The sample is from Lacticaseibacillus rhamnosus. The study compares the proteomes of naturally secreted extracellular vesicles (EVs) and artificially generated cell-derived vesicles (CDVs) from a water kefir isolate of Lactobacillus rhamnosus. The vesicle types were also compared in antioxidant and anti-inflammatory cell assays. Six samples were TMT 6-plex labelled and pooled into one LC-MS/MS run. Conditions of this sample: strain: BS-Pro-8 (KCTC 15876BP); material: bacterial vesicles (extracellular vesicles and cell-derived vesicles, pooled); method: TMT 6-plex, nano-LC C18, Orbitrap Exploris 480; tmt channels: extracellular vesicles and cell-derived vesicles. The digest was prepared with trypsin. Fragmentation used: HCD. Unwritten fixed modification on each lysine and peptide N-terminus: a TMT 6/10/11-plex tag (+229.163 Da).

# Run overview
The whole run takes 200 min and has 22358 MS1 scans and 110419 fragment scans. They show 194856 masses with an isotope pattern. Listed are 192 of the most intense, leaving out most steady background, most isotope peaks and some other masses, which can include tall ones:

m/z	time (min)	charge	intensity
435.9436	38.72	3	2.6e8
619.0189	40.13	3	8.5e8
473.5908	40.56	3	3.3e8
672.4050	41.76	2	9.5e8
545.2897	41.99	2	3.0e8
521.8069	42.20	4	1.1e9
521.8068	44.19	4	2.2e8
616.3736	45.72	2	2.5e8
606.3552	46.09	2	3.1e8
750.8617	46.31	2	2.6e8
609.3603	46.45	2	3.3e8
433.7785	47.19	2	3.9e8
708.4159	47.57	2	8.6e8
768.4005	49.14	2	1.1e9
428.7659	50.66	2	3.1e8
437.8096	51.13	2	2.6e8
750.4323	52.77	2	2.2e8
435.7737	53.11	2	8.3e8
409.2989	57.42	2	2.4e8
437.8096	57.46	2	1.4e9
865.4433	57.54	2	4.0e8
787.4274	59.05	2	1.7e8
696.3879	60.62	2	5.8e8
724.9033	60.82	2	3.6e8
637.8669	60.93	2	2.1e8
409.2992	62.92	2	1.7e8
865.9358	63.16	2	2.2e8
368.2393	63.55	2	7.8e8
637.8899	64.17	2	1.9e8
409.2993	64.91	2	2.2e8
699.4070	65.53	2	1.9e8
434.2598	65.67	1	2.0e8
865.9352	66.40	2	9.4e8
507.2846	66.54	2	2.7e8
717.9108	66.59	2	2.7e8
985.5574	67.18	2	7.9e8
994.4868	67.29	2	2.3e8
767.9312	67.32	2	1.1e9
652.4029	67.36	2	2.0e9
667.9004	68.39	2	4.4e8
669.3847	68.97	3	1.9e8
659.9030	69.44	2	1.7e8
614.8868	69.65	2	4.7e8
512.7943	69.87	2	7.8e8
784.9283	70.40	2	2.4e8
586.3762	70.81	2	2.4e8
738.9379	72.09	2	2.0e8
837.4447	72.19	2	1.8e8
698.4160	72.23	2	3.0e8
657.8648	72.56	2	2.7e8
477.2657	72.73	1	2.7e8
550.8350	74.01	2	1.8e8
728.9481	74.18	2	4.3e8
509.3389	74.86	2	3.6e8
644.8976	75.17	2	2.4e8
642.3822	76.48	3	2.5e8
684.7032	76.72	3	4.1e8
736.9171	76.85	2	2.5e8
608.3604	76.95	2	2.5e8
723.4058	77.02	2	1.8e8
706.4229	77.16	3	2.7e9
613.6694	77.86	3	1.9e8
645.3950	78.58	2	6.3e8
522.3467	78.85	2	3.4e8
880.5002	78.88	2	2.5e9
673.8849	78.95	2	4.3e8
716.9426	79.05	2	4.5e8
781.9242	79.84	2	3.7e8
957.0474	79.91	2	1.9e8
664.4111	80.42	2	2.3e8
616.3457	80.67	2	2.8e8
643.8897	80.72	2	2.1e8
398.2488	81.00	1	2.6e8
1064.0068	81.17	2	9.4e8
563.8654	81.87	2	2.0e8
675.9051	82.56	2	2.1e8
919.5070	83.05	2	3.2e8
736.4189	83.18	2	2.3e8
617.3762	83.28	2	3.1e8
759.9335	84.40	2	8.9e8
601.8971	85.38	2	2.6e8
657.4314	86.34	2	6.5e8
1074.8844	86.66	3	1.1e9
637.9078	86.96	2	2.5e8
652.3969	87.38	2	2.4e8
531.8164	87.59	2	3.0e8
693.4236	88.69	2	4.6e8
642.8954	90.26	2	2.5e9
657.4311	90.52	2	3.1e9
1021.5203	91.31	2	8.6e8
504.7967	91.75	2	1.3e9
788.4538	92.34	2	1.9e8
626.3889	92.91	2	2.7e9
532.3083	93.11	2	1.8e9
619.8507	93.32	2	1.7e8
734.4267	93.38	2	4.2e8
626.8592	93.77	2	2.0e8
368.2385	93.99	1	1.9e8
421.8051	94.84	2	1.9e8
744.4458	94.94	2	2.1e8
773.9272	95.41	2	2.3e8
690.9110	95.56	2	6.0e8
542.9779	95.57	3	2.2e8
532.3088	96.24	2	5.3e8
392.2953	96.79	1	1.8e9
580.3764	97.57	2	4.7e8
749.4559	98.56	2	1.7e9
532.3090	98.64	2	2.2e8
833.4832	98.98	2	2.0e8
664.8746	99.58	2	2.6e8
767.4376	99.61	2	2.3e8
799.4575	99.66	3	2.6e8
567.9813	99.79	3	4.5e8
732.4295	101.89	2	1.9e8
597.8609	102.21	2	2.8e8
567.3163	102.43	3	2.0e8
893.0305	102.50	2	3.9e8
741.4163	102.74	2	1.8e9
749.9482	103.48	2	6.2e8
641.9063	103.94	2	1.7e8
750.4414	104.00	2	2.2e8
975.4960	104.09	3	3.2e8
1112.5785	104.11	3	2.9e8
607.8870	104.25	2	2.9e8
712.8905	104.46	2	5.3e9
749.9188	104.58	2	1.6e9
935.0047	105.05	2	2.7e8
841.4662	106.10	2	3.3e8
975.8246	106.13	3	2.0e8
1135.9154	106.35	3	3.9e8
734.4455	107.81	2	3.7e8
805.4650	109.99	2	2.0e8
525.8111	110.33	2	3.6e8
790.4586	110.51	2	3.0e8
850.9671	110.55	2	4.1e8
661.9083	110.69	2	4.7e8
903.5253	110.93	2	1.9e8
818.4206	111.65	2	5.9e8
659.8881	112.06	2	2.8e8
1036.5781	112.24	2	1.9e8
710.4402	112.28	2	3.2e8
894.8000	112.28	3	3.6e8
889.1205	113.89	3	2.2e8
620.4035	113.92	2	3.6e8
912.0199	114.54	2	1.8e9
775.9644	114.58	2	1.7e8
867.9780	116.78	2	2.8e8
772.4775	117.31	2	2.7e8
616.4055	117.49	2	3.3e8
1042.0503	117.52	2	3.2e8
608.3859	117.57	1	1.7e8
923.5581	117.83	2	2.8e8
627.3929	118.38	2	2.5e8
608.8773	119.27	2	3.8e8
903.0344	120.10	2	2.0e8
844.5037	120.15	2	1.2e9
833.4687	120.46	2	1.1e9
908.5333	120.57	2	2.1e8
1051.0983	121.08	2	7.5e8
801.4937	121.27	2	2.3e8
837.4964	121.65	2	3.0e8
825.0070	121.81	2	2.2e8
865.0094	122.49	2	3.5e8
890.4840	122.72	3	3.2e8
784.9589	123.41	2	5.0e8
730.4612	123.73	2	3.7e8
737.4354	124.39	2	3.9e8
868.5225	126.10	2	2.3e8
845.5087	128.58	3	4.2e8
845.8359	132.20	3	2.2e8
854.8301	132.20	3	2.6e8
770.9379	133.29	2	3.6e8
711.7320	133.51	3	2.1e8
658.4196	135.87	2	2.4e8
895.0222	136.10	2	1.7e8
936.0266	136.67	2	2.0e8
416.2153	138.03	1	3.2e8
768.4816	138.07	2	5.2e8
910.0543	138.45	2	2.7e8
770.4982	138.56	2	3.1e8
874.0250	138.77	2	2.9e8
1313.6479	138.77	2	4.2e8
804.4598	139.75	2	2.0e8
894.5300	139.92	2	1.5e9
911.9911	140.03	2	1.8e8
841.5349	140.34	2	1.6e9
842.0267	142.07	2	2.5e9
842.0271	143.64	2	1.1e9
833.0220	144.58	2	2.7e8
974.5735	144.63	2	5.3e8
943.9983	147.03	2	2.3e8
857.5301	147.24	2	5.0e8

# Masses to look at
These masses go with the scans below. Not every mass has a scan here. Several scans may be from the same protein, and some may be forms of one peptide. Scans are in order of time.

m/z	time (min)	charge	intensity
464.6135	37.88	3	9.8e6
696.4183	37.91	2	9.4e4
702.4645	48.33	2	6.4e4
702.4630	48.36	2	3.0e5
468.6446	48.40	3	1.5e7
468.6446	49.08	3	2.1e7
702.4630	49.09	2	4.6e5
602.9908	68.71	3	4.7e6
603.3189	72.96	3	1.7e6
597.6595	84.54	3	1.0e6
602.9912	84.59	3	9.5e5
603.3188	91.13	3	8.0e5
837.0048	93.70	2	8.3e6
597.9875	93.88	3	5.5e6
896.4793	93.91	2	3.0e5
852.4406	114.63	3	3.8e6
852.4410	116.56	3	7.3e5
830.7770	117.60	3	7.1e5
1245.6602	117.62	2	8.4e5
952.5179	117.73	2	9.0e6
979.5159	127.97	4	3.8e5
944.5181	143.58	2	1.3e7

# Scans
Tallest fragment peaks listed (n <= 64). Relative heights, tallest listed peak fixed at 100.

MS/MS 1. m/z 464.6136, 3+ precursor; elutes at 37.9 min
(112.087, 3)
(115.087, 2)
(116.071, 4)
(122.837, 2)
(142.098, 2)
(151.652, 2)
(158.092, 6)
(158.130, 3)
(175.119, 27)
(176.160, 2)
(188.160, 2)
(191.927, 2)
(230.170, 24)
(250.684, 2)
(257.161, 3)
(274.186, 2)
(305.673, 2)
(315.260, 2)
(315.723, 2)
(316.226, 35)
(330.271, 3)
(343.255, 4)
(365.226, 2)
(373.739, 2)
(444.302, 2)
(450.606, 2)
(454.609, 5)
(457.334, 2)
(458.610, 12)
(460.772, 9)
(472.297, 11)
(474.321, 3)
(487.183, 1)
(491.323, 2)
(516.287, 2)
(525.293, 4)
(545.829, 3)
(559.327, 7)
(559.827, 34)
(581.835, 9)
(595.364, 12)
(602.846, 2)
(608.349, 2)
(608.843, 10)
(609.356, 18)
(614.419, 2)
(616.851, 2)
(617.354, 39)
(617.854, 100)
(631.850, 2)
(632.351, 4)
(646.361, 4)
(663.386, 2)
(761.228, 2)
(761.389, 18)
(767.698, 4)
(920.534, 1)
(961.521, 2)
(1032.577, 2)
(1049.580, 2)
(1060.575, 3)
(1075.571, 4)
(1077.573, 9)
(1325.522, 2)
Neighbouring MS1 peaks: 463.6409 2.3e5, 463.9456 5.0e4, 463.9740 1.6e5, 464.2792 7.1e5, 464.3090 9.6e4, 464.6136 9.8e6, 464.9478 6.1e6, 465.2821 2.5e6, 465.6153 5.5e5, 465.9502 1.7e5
Ranking:
1) LESSDKVR - 0.99
Source protein: Oligopeptide ABC transporter substrate-binding protein (H0N82_03755, A0A853J255)
Assignments:
imm(R-NH3) 112.087
y1-NH3 158.092
y1 175.119
whole tag 230.170
y2-NH3 257.161
y2 274.186
a1 315.260
y3²⁺ 316.226
b1 343.255
y4-NH3²⁺ 365.226
y4²⁺ 373.739
a2 444.302
int KV 457.334
p-H2O³⁺ 458.610
y6²⁺ 460.772
b2 472.297
y7-H2O²⁺ 516.287
y7²⁺ 525.293
b3 559.327
b6²⁺ 559.827
b7²⁺ 609.356
y3-NH3 614.419
b4 646.361
b5 761.389
y6 920.534
y7 1049.580

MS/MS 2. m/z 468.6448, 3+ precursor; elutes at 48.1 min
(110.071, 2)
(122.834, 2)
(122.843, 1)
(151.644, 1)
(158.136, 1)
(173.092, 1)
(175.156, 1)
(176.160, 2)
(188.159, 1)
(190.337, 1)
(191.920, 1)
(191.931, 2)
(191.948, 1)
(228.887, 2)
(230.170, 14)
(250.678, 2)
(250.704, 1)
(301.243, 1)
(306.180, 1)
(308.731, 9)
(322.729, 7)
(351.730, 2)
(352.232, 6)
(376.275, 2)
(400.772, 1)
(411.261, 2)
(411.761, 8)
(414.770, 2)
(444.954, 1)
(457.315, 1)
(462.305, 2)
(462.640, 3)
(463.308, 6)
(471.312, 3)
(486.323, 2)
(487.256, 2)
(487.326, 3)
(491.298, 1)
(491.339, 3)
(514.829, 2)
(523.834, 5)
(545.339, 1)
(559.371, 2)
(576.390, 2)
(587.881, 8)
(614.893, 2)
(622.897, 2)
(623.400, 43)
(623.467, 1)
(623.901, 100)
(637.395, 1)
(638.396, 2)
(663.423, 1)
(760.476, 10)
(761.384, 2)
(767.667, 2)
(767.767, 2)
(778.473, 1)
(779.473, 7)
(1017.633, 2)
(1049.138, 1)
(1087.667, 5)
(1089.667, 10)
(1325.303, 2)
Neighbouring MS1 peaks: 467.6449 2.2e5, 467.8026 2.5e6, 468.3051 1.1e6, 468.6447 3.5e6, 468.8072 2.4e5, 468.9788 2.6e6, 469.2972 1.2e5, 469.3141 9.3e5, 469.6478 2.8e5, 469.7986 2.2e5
Ranking:
1) GKPSLSK - 0.90
Source protein: Oligopeptide ABC transporter substrate-binding protein (H0N82_03755, A0A853J255)
Assignments:
whole tag 230.170
b2²⁺ 322.729
y1 376.275
b4²⁺ 414.770
b5-H2O²⁺ 462.305
p-H2O³⁺ 462.640
y2 463.308
b5²⁺ 471.312
b6²⁺ 514.829
y6²⁺ 559.371
y3 576.390
y4 663.423
y5 760.476

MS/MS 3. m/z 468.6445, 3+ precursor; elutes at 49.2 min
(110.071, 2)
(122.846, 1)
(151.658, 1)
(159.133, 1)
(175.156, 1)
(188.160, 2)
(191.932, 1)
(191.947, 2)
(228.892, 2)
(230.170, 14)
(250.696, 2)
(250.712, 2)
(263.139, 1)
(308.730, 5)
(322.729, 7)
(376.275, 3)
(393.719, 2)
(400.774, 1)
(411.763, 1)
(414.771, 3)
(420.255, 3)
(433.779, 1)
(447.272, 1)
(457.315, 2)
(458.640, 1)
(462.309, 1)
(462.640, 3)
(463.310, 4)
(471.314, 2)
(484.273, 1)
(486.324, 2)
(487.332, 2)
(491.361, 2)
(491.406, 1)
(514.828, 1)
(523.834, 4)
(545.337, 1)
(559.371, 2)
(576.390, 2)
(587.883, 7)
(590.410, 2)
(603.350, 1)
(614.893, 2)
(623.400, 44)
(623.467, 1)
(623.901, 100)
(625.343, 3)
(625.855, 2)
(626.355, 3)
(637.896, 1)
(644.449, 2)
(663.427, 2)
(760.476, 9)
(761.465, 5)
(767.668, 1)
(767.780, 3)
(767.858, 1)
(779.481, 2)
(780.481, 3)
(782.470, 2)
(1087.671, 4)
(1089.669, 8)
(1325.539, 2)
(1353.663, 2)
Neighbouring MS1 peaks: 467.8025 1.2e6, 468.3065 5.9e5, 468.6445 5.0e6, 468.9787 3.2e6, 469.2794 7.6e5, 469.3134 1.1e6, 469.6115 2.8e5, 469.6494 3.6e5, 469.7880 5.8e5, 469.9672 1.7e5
The same precursor as scan 2. Recurring here: scan 2's b5²⁺, b6²⁺, y1, y2, y3, y4, y5 and y6²⁺.
Ranking:
1) GKPSLSK - 0.90
Source protein: Oligopeptide ABC transporter substrate-binding protein (H0N82_03755, A0A853J255)
Assignments:
whole tag 230.170
b2²⁺ 322.729
y1 376.275
b4²⁺ 414.771
b5-H2O²⁺ 462.309
p-H2O³⁺ 462.640
y2 463.310
b5²⁺ 471.314
b6²⁺ 514.828
y6²⁺ 559.371
y3 576.390
b2 644.449
y4 663.427
y5 760.476

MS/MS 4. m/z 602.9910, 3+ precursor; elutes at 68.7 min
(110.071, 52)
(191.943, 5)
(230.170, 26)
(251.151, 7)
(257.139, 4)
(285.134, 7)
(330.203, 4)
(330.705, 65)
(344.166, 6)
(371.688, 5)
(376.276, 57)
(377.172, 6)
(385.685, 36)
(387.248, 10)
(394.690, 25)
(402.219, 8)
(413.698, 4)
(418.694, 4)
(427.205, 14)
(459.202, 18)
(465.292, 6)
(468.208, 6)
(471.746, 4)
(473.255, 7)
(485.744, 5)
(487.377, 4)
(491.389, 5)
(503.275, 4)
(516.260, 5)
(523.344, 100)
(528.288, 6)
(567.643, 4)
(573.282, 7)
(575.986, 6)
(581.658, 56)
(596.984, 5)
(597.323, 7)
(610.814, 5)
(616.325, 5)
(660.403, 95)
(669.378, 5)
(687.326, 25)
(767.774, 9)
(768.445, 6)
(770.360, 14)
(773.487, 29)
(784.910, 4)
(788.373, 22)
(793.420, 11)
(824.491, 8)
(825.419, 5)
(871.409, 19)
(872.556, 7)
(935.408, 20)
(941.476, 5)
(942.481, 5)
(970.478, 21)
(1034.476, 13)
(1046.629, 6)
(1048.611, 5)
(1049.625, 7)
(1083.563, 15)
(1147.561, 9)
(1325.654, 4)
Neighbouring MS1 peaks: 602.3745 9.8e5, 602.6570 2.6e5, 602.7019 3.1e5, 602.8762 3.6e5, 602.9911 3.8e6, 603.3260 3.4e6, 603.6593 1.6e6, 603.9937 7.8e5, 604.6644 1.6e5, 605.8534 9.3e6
Ranking:
1) GDNGNTM[+15.9949]VIHFK - 0.99
Source protein: Oligopeptide ABC transporter substrate-binding protein (H0N82_03755, A0A853J255)
Assignments:
imm(H) 110.071
whole tag 230.170
int IH 251.151
int HF-CO 257.139
int HF 285.134
y3²⁺ 330.705
y1 376.276
y4²⁺ 387.248
b2 402.219
b3 516.260
y2 523.344
b4 573.282
p-CH4SO³⁺ 581.658
p-H2O³⁺ 596.984
p-H2O³⁺ M+1 597.323
y3 660.403
b5 687.326
b6-H2O 770.360
y4 773.487
b6 788.373
b7-CH4SO 871.409
y5 872.556
b7 935.408
b8-CH4SO 970.478
b8 1034.476
b9-CH4SO 1083.563
b9 1147.561

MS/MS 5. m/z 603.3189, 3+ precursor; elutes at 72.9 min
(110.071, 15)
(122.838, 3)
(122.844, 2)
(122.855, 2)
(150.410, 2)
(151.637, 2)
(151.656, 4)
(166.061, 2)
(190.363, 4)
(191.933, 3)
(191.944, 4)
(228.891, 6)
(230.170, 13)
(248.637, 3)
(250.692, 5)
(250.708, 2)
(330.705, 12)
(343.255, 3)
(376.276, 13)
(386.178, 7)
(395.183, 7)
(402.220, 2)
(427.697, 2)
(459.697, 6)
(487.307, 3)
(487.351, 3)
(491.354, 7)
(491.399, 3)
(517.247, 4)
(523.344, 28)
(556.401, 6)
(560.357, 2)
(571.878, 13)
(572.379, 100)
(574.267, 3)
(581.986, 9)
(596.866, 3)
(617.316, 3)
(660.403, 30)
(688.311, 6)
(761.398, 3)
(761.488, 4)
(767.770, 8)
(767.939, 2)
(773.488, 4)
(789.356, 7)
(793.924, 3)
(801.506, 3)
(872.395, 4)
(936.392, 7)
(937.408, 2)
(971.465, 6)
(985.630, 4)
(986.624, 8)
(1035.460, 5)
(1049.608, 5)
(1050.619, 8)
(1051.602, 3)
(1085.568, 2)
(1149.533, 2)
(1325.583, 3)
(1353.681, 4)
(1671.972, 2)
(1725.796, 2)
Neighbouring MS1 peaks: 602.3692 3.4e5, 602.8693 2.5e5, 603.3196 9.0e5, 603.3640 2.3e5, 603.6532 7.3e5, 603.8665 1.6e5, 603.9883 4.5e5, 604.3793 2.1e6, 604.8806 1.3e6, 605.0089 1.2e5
Compared with scan 4, this peptide measures about 0.98 Da heavier. The peaks in common include that scan's b2, y1, y2, y3, y3²⁺ and y4. Moved by the same mass: scan 4's b3 to 517.247, b4 to 574.267, b5 to 688.311, b6 to 789.356, b7 to 936.392.
Ranking:
1) GDN[+0.9840]GNTM[+15.9949]VIHFK - 0.99
Source protein: Oligopeptide ABC transporter substrate-binding protein (H0N82_03755, A0A853J255)
Assignments:
imm(H) 110.071
whole tag 230.170
y3²⁺ 330.705
y1 376.276
b2 402.220
b3 517.247
y2 523.344
b4 574.267
p-CH4SO³⁺ 581.986
y3 660.403
b5 688.311
y4 773.488
b6 789.356
b7-CH4SO 872.395
b7 936.392
b8-CH4SO 971.465
b8 1035.460

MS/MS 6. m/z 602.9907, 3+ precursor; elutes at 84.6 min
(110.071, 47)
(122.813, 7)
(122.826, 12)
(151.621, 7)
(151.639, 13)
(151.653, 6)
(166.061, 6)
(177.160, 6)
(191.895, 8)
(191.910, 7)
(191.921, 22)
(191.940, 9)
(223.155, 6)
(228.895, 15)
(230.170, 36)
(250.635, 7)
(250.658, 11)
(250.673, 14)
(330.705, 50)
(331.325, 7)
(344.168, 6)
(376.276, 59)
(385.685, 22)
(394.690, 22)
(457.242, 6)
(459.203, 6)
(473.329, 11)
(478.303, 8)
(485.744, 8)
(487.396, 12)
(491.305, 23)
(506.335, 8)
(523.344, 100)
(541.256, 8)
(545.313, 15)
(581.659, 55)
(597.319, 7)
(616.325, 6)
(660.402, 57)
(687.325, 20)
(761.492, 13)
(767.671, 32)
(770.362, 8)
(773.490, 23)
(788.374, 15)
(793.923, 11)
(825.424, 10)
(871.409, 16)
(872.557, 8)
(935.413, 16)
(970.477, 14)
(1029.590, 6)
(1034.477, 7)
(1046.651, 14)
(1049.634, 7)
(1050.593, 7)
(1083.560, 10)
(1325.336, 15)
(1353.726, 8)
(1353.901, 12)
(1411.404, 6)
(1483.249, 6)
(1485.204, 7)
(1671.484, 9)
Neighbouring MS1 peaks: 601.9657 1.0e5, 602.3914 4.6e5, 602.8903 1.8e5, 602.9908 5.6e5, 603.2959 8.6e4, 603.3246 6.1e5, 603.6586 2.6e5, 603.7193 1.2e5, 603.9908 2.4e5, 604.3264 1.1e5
The same precursor as scan 4, but 16 min later. Shared peaks include that scan's b7, b8, y1, y2, y3, y3²⁺, y4 and y5.
Ranking:
1) GDNGNTM[+15.9949]VIHFK - 0.99
Source protein: Oligopeptide ABC transporter substrate-binding protein (H0N82_03755, A0A853J255)
Assignments:
imm(H) 110.071
whole tag 230.170
y3²⁺ 330.705
y1 376.276
y2 523.344
p-CH4SO³⁺ 581.659
p-NH3³⁺ 597.319
y3 660.402
b5 687.325
b6-H2O 770.362
y4 773.490
b6 788.374
b7-CH4SO 871.409
y5 872.557
b7 935.413
b8-CH4SO 970.477
b8 1034.477
b9-CH4SO 1083.560

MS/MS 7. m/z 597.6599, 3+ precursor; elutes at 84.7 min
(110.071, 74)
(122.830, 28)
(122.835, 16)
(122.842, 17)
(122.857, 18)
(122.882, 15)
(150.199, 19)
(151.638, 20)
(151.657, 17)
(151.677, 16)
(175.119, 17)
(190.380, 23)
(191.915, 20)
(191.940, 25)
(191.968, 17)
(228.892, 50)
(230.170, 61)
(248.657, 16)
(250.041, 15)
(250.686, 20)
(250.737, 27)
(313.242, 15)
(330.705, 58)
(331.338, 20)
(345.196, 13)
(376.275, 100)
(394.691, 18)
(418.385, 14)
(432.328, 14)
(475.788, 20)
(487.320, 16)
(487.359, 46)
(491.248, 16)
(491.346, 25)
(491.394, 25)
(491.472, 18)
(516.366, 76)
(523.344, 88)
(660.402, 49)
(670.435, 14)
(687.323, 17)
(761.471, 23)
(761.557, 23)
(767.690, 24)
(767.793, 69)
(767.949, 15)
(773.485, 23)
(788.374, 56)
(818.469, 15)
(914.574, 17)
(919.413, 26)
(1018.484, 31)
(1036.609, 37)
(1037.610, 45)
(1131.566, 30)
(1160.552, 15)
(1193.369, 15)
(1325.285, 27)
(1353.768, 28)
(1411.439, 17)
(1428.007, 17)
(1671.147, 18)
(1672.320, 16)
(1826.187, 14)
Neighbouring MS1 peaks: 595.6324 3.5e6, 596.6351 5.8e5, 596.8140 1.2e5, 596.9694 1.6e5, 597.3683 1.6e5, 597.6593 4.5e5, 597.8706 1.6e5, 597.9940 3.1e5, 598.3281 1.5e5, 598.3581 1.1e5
Relative to scan 6, this peptide measures about 15.99 Da lighter. The peaks in common include that scan's b5, b6, y1, y2, y3, y3²⁺ and y4. Shifted by that mass: scan 6's b7 to 919.413, b8 to 1018.484.
Ranking:
1) GDNGNTMVIHFK - 0.98
Source protein: Oligopeptide ABC transporter substrate-binding protein (H0N82_03755, A0A853J255)
Assignments:
imm(H) 110.071
whole tag 230.170
y3²⁺ 330.705
y1 376.275
y2 523.344
y3 660.402
b5 687.323
y4 773.485
b6 788.374
b7 919.413
b8 1018.484
b9 1131.566

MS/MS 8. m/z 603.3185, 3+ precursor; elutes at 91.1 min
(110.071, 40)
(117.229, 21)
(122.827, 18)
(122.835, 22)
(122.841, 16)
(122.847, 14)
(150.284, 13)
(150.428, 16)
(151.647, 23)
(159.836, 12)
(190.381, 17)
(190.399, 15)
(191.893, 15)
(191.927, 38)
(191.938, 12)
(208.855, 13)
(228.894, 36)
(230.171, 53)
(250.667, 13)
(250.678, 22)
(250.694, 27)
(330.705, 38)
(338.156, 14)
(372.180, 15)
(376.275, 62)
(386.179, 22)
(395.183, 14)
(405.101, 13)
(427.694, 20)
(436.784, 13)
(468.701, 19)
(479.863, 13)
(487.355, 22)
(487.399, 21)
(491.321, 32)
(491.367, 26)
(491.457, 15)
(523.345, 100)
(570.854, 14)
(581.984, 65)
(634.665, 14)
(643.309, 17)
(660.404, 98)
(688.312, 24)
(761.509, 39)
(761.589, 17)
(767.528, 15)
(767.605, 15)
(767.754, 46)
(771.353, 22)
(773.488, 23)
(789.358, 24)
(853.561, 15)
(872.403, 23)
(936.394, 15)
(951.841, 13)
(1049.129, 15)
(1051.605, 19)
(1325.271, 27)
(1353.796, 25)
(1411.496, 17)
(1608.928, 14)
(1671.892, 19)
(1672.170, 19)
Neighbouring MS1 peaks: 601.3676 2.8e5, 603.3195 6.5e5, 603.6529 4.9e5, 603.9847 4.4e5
The same precursor as scan 5, but 18 min later. Shared peaks include that scan's b5, b6, b7, y1, y2, y3, y3²⁺ and y4.
Ranking:
1) GDN[+0.9840]GNTM[+15.9949]VIHFK - 0.80
2) GDNGN[+0.9840]TM[+15.9949]VIHFK - 0.10
Source protein: Oligopeptide ABC transporter substrate-binding protein (H0N82_03755, A0A853J255)
Assignments for the leading candidate:
imm(H) 110.071
whole tag 230.171
y3²⁺ 330.705
y1 376.275
y5²⁺ 436.784
y2 523.345
p-CH4SO³⁺ 581.984
b10²⁺ 643.309
y3 660.404
b5 688.312
b6-H2O 771.353
y4 773.488
b6 789.358
b7 936.394

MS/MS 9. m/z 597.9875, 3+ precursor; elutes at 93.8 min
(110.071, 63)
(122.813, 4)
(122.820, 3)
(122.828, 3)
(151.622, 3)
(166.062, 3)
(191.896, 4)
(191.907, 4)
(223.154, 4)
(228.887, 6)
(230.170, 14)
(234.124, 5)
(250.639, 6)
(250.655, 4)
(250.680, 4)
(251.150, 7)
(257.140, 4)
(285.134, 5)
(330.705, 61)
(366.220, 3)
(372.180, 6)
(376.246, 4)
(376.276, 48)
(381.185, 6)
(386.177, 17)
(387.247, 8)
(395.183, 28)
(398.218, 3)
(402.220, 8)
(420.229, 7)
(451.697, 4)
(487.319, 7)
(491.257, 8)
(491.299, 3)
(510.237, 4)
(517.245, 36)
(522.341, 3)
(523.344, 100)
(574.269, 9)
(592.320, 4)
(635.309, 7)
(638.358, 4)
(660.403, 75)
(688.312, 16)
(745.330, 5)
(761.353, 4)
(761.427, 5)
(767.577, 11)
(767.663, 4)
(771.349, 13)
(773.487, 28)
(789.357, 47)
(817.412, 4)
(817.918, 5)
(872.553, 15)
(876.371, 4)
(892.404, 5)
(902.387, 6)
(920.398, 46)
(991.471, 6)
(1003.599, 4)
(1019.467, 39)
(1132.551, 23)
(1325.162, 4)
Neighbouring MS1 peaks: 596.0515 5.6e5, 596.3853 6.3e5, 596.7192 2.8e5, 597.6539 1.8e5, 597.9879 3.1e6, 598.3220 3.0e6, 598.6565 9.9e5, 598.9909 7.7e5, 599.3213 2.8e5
Against scan 7, this peptide measures about 0.98 Da heavier. Recurring here: scan 7's y1, y2, y3, y3²⁺ and y4. Shifted by that mass: that scan's b5 to 688.312, b6 to 789.357, b7 to 920.398, b8 to 1019.467, b9 to 1132.551.
Ranking:
1) GDN[+0.9840]GNTMVIHFK - 0.99
Source protein: Oligopeptide ABC transporter substrate-binding protein (H0N82_03755, A0A853J255)
Assignments:
imm(H) 110.071
int IH-CO 223.154
whole tag 230.170
int IH 251.150
int HF-CO 257.140
int HF 285.134
y3²⁺ 330.705
y1 376.276
y4²⁺ 387.247
int IHF 398.218
b2 402.220
b3 517.245
y2 523.344
b4 574.269
b10²⁺ 635.309
y9²⁺ 638.358
y3 660.403
b5 688.312
b6-H2O 771.349
y4 773.487
b6 789.357
y5 872.553
a7 892.404
b7-H2O 902.387
b7 920.398
a8 991.471
y6 1003.599
b8 1019.467
b9 1132.551

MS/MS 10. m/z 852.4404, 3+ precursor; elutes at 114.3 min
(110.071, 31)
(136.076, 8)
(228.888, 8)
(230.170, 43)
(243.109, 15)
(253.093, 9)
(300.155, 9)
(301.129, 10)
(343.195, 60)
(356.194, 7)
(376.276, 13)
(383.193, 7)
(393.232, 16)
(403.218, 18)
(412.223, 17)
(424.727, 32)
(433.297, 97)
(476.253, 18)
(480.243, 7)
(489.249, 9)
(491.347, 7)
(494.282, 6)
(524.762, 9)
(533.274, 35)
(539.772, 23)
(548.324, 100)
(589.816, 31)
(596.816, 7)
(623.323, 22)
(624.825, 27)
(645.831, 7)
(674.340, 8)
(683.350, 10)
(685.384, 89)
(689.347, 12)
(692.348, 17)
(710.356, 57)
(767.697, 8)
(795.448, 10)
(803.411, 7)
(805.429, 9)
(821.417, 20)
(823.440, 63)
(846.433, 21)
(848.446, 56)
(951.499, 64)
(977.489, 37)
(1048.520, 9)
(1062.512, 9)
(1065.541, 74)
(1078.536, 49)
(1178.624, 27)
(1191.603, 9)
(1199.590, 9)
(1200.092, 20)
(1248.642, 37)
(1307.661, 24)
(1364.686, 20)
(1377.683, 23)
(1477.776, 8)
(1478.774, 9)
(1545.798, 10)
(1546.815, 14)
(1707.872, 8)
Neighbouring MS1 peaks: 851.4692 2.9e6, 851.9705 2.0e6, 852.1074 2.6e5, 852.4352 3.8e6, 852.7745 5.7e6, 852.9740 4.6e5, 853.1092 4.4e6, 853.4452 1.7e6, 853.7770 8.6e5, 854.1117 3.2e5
Ranking:
1) YTESLQNIEGLTEYHDGK - 0.99
Source protein: Oligopeptide ABC transporter substrate-binding protein (H0N82_03755, A0A853J255)
Assignments:
imm(H) 110.071
imm(Y) 136.076
whole tag 230.170
int QN 243.109
int HD 253.093
int IEG 300.155
int YH 301.129
y4²⁺ 343.195
int LQN 356.194
y1 376.276
b1 393.232
y5²⁺ 424.727
y2 433.297
y6-H2O²⁺ 480.243
y6²⁺ 489.249
b2 494.282
y7²⁺ 539.772
y3 548.324
b3 623.323
y9²⁺ 624.825
y4 685.384
y10²⁺ 689.347
b4-H2O 692.348
b4 710.356
a5 795.448
b5-H2O 805.429
b5 823.440
p-H2O³⁺ 846.433
y5 848.446
b6 951.499
y6 977.489
b7-NH3 1048.520
b7 1065.541
y7 1078.536
b8 1178.624
y9 1248.642
b9 1307.661
b10 1364.686
y10 1377.683
b11 1477.776
b11 M+1 1478.774
b13 1707.872

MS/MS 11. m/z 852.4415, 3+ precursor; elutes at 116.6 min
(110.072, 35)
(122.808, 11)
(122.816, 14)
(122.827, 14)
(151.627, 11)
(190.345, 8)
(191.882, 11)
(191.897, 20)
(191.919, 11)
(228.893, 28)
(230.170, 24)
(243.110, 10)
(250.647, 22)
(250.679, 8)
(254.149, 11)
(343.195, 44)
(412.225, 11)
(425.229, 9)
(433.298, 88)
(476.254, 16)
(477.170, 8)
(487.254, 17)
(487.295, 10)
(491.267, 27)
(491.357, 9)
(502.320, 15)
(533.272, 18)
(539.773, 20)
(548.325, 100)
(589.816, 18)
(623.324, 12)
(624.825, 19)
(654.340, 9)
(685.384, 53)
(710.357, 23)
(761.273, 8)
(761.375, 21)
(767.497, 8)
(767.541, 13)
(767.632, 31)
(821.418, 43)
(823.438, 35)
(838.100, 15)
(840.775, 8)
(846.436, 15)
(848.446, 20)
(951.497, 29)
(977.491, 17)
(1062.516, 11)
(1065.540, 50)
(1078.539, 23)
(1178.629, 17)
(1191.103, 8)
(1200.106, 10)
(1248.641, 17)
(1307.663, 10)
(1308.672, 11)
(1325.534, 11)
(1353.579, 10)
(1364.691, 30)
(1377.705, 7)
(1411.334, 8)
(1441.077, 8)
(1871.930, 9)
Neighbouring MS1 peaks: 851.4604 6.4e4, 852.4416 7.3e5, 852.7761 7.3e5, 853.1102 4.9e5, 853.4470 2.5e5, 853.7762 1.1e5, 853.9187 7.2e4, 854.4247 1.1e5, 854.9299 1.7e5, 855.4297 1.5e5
The same precursor as scan 10, but 2 min later. Recurring here: scan 10's y4, y4²⁺, y5, y6, y7, y7²⁺, y9 and y9²⁺.
Ranking:
1) YTESLQNIEGLTEYHDGK - 0.99
Source protein: Oligopeptide ABC transporter substrate-binding protein (H0N82_03755, A0A853J255)
Assignments:
imm(H) 110.072
whole tag 230.170
int QN 243.110
y4²⁺ 343.195
y2 433.298
y7²⁺ 539.773
y3 548.325
b3 623.324
y9²⁺ 624.825
y4 685.384
b4 710.357
b5 823.438
p-H2O³⁺ 846.436
y5 848.446
b6 951.497
y6 977.491
b7 1065.540
y7 1078.539
b8 1178.629
y9 1248.641
b9 1307.663
b9 M+1 1308.672
b10 1364.691

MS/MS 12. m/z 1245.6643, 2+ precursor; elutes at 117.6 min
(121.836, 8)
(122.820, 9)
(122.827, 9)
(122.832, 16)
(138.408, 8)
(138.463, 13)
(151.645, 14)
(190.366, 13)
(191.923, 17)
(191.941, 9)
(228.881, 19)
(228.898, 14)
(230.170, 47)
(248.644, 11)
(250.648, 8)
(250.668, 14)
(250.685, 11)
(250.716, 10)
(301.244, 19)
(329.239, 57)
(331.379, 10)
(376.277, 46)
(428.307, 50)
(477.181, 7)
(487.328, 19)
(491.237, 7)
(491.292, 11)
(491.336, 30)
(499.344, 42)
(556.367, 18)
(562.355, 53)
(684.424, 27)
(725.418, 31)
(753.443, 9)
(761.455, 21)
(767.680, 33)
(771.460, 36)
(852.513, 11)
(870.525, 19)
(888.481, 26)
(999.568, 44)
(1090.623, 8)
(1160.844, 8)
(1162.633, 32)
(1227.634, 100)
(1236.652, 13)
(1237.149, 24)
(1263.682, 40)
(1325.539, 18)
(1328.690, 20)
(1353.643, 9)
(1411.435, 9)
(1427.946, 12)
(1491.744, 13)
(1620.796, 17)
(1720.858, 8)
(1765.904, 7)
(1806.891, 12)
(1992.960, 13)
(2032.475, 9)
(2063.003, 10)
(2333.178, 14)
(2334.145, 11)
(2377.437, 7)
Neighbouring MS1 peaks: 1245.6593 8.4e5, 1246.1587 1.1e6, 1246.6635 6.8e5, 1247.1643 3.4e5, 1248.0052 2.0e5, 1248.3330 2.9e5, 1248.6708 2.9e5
Ranking:
1) VVAGQSVEYTPNQYYWK - 0.99
Source protein: Oligopeptide ABC transporter substrate-binding protein (H0N82_03755, A0A853J255)
Assignments:
whole tag 230.170
a1 301.244
b1 329.239
y1 376.277
b2 428.307
b3 499.344
b4 556.367
y2 562.355
b5 684.424
y3 725.418
b6-H2O 753.443
b6 771.460
b7-H2O 852.513
b7 870.525
y4 888.481
b8 999.568
b9 1162.633
y7 1227.634
p-H2O²⁺ 1236.652
p-NH3²⁺ 1237.149
b10 1263.682
y8 1328.690
y9 1491.744
y10 1620.796
b14 1765.904
y12 1806.891
y15 2063.003

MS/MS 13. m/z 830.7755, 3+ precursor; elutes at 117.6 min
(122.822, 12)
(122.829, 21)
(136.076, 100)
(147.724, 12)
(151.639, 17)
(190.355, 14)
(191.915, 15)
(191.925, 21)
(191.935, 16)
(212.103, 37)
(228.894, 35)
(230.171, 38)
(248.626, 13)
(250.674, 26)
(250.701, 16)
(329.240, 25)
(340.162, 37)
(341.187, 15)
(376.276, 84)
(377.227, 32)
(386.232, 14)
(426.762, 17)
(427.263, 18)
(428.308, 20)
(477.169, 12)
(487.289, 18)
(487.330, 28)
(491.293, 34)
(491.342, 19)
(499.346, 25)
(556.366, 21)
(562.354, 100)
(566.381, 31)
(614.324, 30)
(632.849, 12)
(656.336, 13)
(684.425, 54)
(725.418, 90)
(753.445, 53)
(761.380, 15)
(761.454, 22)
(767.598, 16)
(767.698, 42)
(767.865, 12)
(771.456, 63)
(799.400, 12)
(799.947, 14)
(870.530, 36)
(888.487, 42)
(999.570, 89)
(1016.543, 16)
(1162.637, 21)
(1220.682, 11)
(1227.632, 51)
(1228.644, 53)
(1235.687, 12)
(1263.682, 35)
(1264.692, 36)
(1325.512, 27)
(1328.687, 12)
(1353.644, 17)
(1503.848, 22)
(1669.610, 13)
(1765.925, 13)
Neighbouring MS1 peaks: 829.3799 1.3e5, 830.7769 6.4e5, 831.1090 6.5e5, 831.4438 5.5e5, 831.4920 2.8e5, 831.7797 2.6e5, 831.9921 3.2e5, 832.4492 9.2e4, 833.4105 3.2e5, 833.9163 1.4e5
Same neutral mass as scan 12, in a different charge state and at about the same time. Recurring here: that scan's b10, b14, y1, y2, y3, y4, y7 and y8.
Ranking:
1) VVAGQSVEYTPNQYYWK - 0.99
Source protein: Oligopeptide ABC transporter substrate-binding protein (H0N82_03755, A0A853J255)
Assignments:
imm(Y) 136.076
int PN 212.103
whole tag 230.171
b1 329.240
int PNQ 340.162
y1 376.276
b2 428.308
b3 499.346
b4 556.366
y2 562.354
y7²⁺ 614.324
y8-NH3²⁺ 656.336
b5 684.425
y3 725.418
b6-H2O 753.445
b6 771.456
b7 870.530
y4 888.487
b8 999.570
y5 1016.543
b9 1162.637
y7 1227.632
y7 M+1 1228.644
a10 1235.687
b10 1263.682
b10 M+1 1264.692
y8 1328.687
b14 1765.925

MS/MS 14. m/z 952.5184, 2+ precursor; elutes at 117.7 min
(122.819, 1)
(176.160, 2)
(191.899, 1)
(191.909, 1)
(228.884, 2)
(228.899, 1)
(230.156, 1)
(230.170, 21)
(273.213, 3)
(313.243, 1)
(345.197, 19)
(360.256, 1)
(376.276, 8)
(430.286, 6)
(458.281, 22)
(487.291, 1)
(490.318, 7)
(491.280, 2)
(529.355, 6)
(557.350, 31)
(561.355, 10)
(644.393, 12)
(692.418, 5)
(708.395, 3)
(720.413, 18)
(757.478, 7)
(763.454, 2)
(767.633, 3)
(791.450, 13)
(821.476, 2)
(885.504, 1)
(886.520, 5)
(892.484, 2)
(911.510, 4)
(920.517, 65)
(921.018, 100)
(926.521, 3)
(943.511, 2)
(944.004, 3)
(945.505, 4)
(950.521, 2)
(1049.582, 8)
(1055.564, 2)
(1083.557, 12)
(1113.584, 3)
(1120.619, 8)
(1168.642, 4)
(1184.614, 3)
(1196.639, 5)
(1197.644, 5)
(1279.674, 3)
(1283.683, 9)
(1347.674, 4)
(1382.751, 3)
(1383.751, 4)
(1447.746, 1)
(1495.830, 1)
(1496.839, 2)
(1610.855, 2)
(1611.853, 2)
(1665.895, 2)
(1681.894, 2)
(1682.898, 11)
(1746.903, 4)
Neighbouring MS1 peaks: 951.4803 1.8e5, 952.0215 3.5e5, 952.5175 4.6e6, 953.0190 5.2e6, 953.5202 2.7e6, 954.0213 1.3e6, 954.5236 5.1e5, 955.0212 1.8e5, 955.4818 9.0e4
Ranking:
1) DLVYAYEIM[+15.9949]ANK - 0.99
Source protein: Oligopeptide ABC transporter substrate-binding protein (H0N82_03755, A0A853J255)
Assignments:
whole tag 230.170
b1 345.197
y1 376.276
a2 430.286
b2 458.281
y2 490.318
a3 529.355
b3 557.350
y3 561.355
y4-CH4SO 644.393
a4 692.418
y4 708.395
b4 720.413
y5-CH4SO 757.478
a5 763.454
b5 791.450
y5 821.476
y6-CH4SO 886.520
p-CH4SO²⁺ 920.517
p-CH4SO²⁺ M+1 921.018
p-H2O²⁺ 943.511
p-NH3²⁺ 944.004
y6 950.521
y7-CH4SO 1049.582
a7 1055.564
b7 1083.557
y7 1113.584
y8-CH4SO 1120.619
a8 1168.642
y8 1184.614
b8 1196.639
b8 M+1 1197.644
b9-CH4SO 1279.674
y9-CH4SO 1283.683
y9 1347.674
y10-CH4SO 1382.751
y10-CH4SO M+1 1383.751
y11-CH4SO 1495.830
y11-CH4SO M+1 1496.839

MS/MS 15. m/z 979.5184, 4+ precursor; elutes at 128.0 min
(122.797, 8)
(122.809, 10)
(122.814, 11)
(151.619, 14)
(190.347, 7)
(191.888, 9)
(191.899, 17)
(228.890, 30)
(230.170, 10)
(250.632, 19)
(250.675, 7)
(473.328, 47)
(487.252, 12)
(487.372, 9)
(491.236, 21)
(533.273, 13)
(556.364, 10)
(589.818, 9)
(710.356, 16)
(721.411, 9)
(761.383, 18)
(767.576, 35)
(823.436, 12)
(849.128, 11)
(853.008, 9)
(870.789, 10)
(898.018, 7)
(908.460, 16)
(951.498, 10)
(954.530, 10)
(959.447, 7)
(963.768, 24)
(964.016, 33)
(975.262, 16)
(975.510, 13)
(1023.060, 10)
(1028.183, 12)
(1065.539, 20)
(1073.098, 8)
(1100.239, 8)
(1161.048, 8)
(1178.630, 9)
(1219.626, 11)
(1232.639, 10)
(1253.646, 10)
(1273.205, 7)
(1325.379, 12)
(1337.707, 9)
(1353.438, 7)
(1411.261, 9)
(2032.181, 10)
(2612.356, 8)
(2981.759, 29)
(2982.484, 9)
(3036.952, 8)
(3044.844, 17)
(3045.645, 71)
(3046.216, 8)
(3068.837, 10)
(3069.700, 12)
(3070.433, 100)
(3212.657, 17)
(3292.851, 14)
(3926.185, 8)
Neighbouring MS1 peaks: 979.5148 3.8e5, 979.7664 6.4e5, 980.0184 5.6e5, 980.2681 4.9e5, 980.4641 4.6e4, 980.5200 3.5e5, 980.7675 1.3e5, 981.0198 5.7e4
Relative to scan 11, the neutral mass is about 1359.74 Da heavier. Recurring here: that scan's b4, b5, b6, b7 and b8. Moved by the same mass, divided by the ion's charge: that scan's y4²⁺ to 1023.060 (y15²⁺ here), y7²⁺ to 1219.626 (y18²⁺ here).
Ranking:
1) YTESLQNIEGLTEYHDGKADTISGLTM[+15.9949]PK - 0.90
Source protein: Oligopeptide ABC transporter substrate-binding protein (H0N82_03755, A0A853J255)
Assignments:
whole tag 230.170
y2 473.328
y3-CH4SO 556.364
b4 710.356
y4 721.411
b5 823.436
b20³⁺ 908.460
b6 951.498
y14²⁺ 954.530
p-NH3⁴⁺ 975.262
p-NH3⁴⁺ M+1 975.510
y15²⁺ 1023.060
b7 1065.539
b8 1178.630
y18²⁺ 1219.626

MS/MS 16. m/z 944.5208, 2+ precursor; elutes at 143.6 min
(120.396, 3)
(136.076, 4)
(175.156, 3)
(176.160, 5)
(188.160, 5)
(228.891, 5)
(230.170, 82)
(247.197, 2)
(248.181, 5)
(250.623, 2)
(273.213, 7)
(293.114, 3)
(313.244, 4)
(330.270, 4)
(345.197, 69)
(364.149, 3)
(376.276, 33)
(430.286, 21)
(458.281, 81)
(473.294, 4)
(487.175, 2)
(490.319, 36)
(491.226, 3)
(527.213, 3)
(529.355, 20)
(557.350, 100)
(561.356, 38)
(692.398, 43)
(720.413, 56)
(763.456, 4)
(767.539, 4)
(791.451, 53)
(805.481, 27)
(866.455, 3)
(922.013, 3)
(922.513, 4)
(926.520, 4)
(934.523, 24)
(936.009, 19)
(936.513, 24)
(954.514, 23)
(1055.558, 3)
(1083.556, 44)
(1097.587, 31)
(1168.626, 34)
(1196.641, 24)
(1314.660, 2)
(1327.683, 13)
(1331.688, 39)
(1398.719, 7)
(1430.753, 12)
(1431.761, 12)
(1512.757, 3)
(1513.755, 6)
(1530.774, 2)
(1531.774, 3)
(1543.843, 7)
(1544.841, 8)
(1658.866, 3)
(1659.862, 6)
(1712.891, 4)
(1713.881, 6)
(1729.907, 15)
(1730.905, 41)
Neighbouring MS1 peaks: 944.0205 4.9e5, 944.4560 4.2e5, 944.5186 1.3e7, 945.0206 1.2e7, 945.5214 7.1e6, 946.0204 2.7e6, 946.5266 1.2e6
Relative to scan 14, the neutral mass is about 16.00 Da lighter. Shared peaks include scan 14's b3, b4, b5, b7, b8, y1, y2 and y3. Moved by the same mass: that scan's y4 to 692.398, y5 to 805.481, y6 to 934.523, y7 to 1097.587, y8 to 1168.626.
Ranking:
1) DLVYAYEIMANK - 0.99
Source protein: Oligopeptide ABC transporter substrate-binding protein (H0N82_03755, A0A853J255)
Assignments:
imm(Y) 136.076
whole tag 230.170
int YE 293.114
b1 345.197
int AYE 364.149
y1 376.276
a2 430.286
b2 458.281
y2-NH3 473.294
y2 490.319
int YAYE 527.213
a3 529.355
b3 557.350
y3 561.356
y4 692.398
b4 720.413
a5 763.456
b5 791.451
y5 805.481
a6 926.520
y6 934.523
p-NH3²⁺ 936.009
p-NH3²⁺ M+1 936.513
b6 954.514
a7 1055.558
b7 1083.556
y7 1097.587
y8 1168.626
b8 1196.641
y9-NH3 1314.660
b9 1327.683
y9 1331.688
b10 1398.719
y10 1430.753
y10 M+1 1431.761
b11 1512.757
y11 1543.843
y11 M+1 1544.841

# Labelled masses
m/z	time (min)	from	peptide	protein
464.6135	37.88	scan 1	LESSDKVR	Oligopeptide ABC transporter substrate-binding protein (A0A853J255)
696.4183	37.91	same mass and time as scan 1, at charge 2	LESSDKVR	Oligopeptide ABC transporter substrate-binding protein (A0A853J255)
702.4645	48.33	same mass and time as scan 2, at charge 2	GKPSLSK	Oligopeptide ABC transporter substrate-binding protein (A0A853J255)
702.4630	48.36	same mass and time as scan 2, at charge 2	GKPSLSK	Oligopeptide ABC transporter substrate-binding protein (A0A853J255)
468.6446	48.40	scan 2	GKPSLSK	Oligopeptide ABC transporter substrate-binding protein (A0A853J255)
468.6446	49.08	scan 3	GKPSLSK	Oligopeptide ABC transporter substrate-binding protein (A0A853J255)
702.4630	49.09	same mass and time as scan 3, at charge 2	GKPSLSK	Oligopeptide ABC transporter substrate-binding protein (A0A853J255)
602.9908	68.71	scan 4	GDNGNTM[+15.9949]VIHFK	Oligopeptide ABC transporter substrate-binding protein (A0A853J255)
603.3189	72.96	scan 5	GDN[+0.9840]GNTM[+15.9949]VIHFK	Oligopeptide ABC transporter substrate-binding protein (A0A853J255)
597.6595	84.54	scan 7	GDNGNTMVIHFK	Oligopeptide ABC transporter substrate-binding protein (A0A853J255)
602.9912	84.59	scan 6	GDNGNTM[+15.9949]VIHFK	Oligopeptide ABC transporter substrate-binding protein (A0A853J255)
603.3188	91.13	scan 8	GDN[+0.9840]GNTM[+15.9949]VIHFK (site uncertain)	Oligopeptide ABC transporter substrate-binding protein (A0A853J255)
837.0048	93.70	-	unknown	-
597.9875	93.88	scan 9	GDN[+0.9840]GNTMVIHFK	Oligopeptide ABC transporter substrate-binding protein (A0A853J255)
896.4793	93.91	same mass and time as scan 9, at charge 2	GDN[+0.9840]GNTMVIHFK	Oligopeptide ABC transporter substrate-binding protein (A0A853J255)
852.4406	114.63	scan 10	YTESLQNIEGLTEYHDGK	Oligopeptide ABC transporter substrate-binding protein (A0A853J255)
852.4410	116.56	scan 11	YTESLQNIEGLTEYHDGK	Oligopeptide ABC transporter substrate-binding protein (A0A853J255)
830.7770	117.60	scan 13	VVAGQSVEYTPNQYYWK	Oligopeptide ABC transporter substrate-binding protein (A0A853J255)
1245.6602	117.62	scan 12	VVAGQSVEYTPNQYYWK	Oligopeptide ABC transporter substrate-binding protein (A0A853J255)
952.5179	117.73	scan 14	DLVYAYEIM[+15.9949]ANK	Oligopeptide ABC transporter substrate-binding protein (A0A853J255)
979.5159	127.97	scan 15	YTESLQNIEGLTEYHDGKADTISGLTM[+15.9949]PK	Oligopeptide ABC transporter substrate-binding protein (A0A853J255)
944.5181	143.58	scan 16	DLVYAYEIMANK	Oligopeptide ABC transporter substrate-binding protein (A0A853J255)

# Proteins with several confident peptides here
- Scans 1, 2, 3, 4, 5, 6, 7, 8, 9, 10, 11, 12, 13, 14, 15 and 16: 7 peptides of Oligopeptide ABC transporter substrate-binding protein (H0N82_03755, A0A853J255). These scans cover residues 138-149, 156-196, 228-235 and 249-272 of its 597 residues.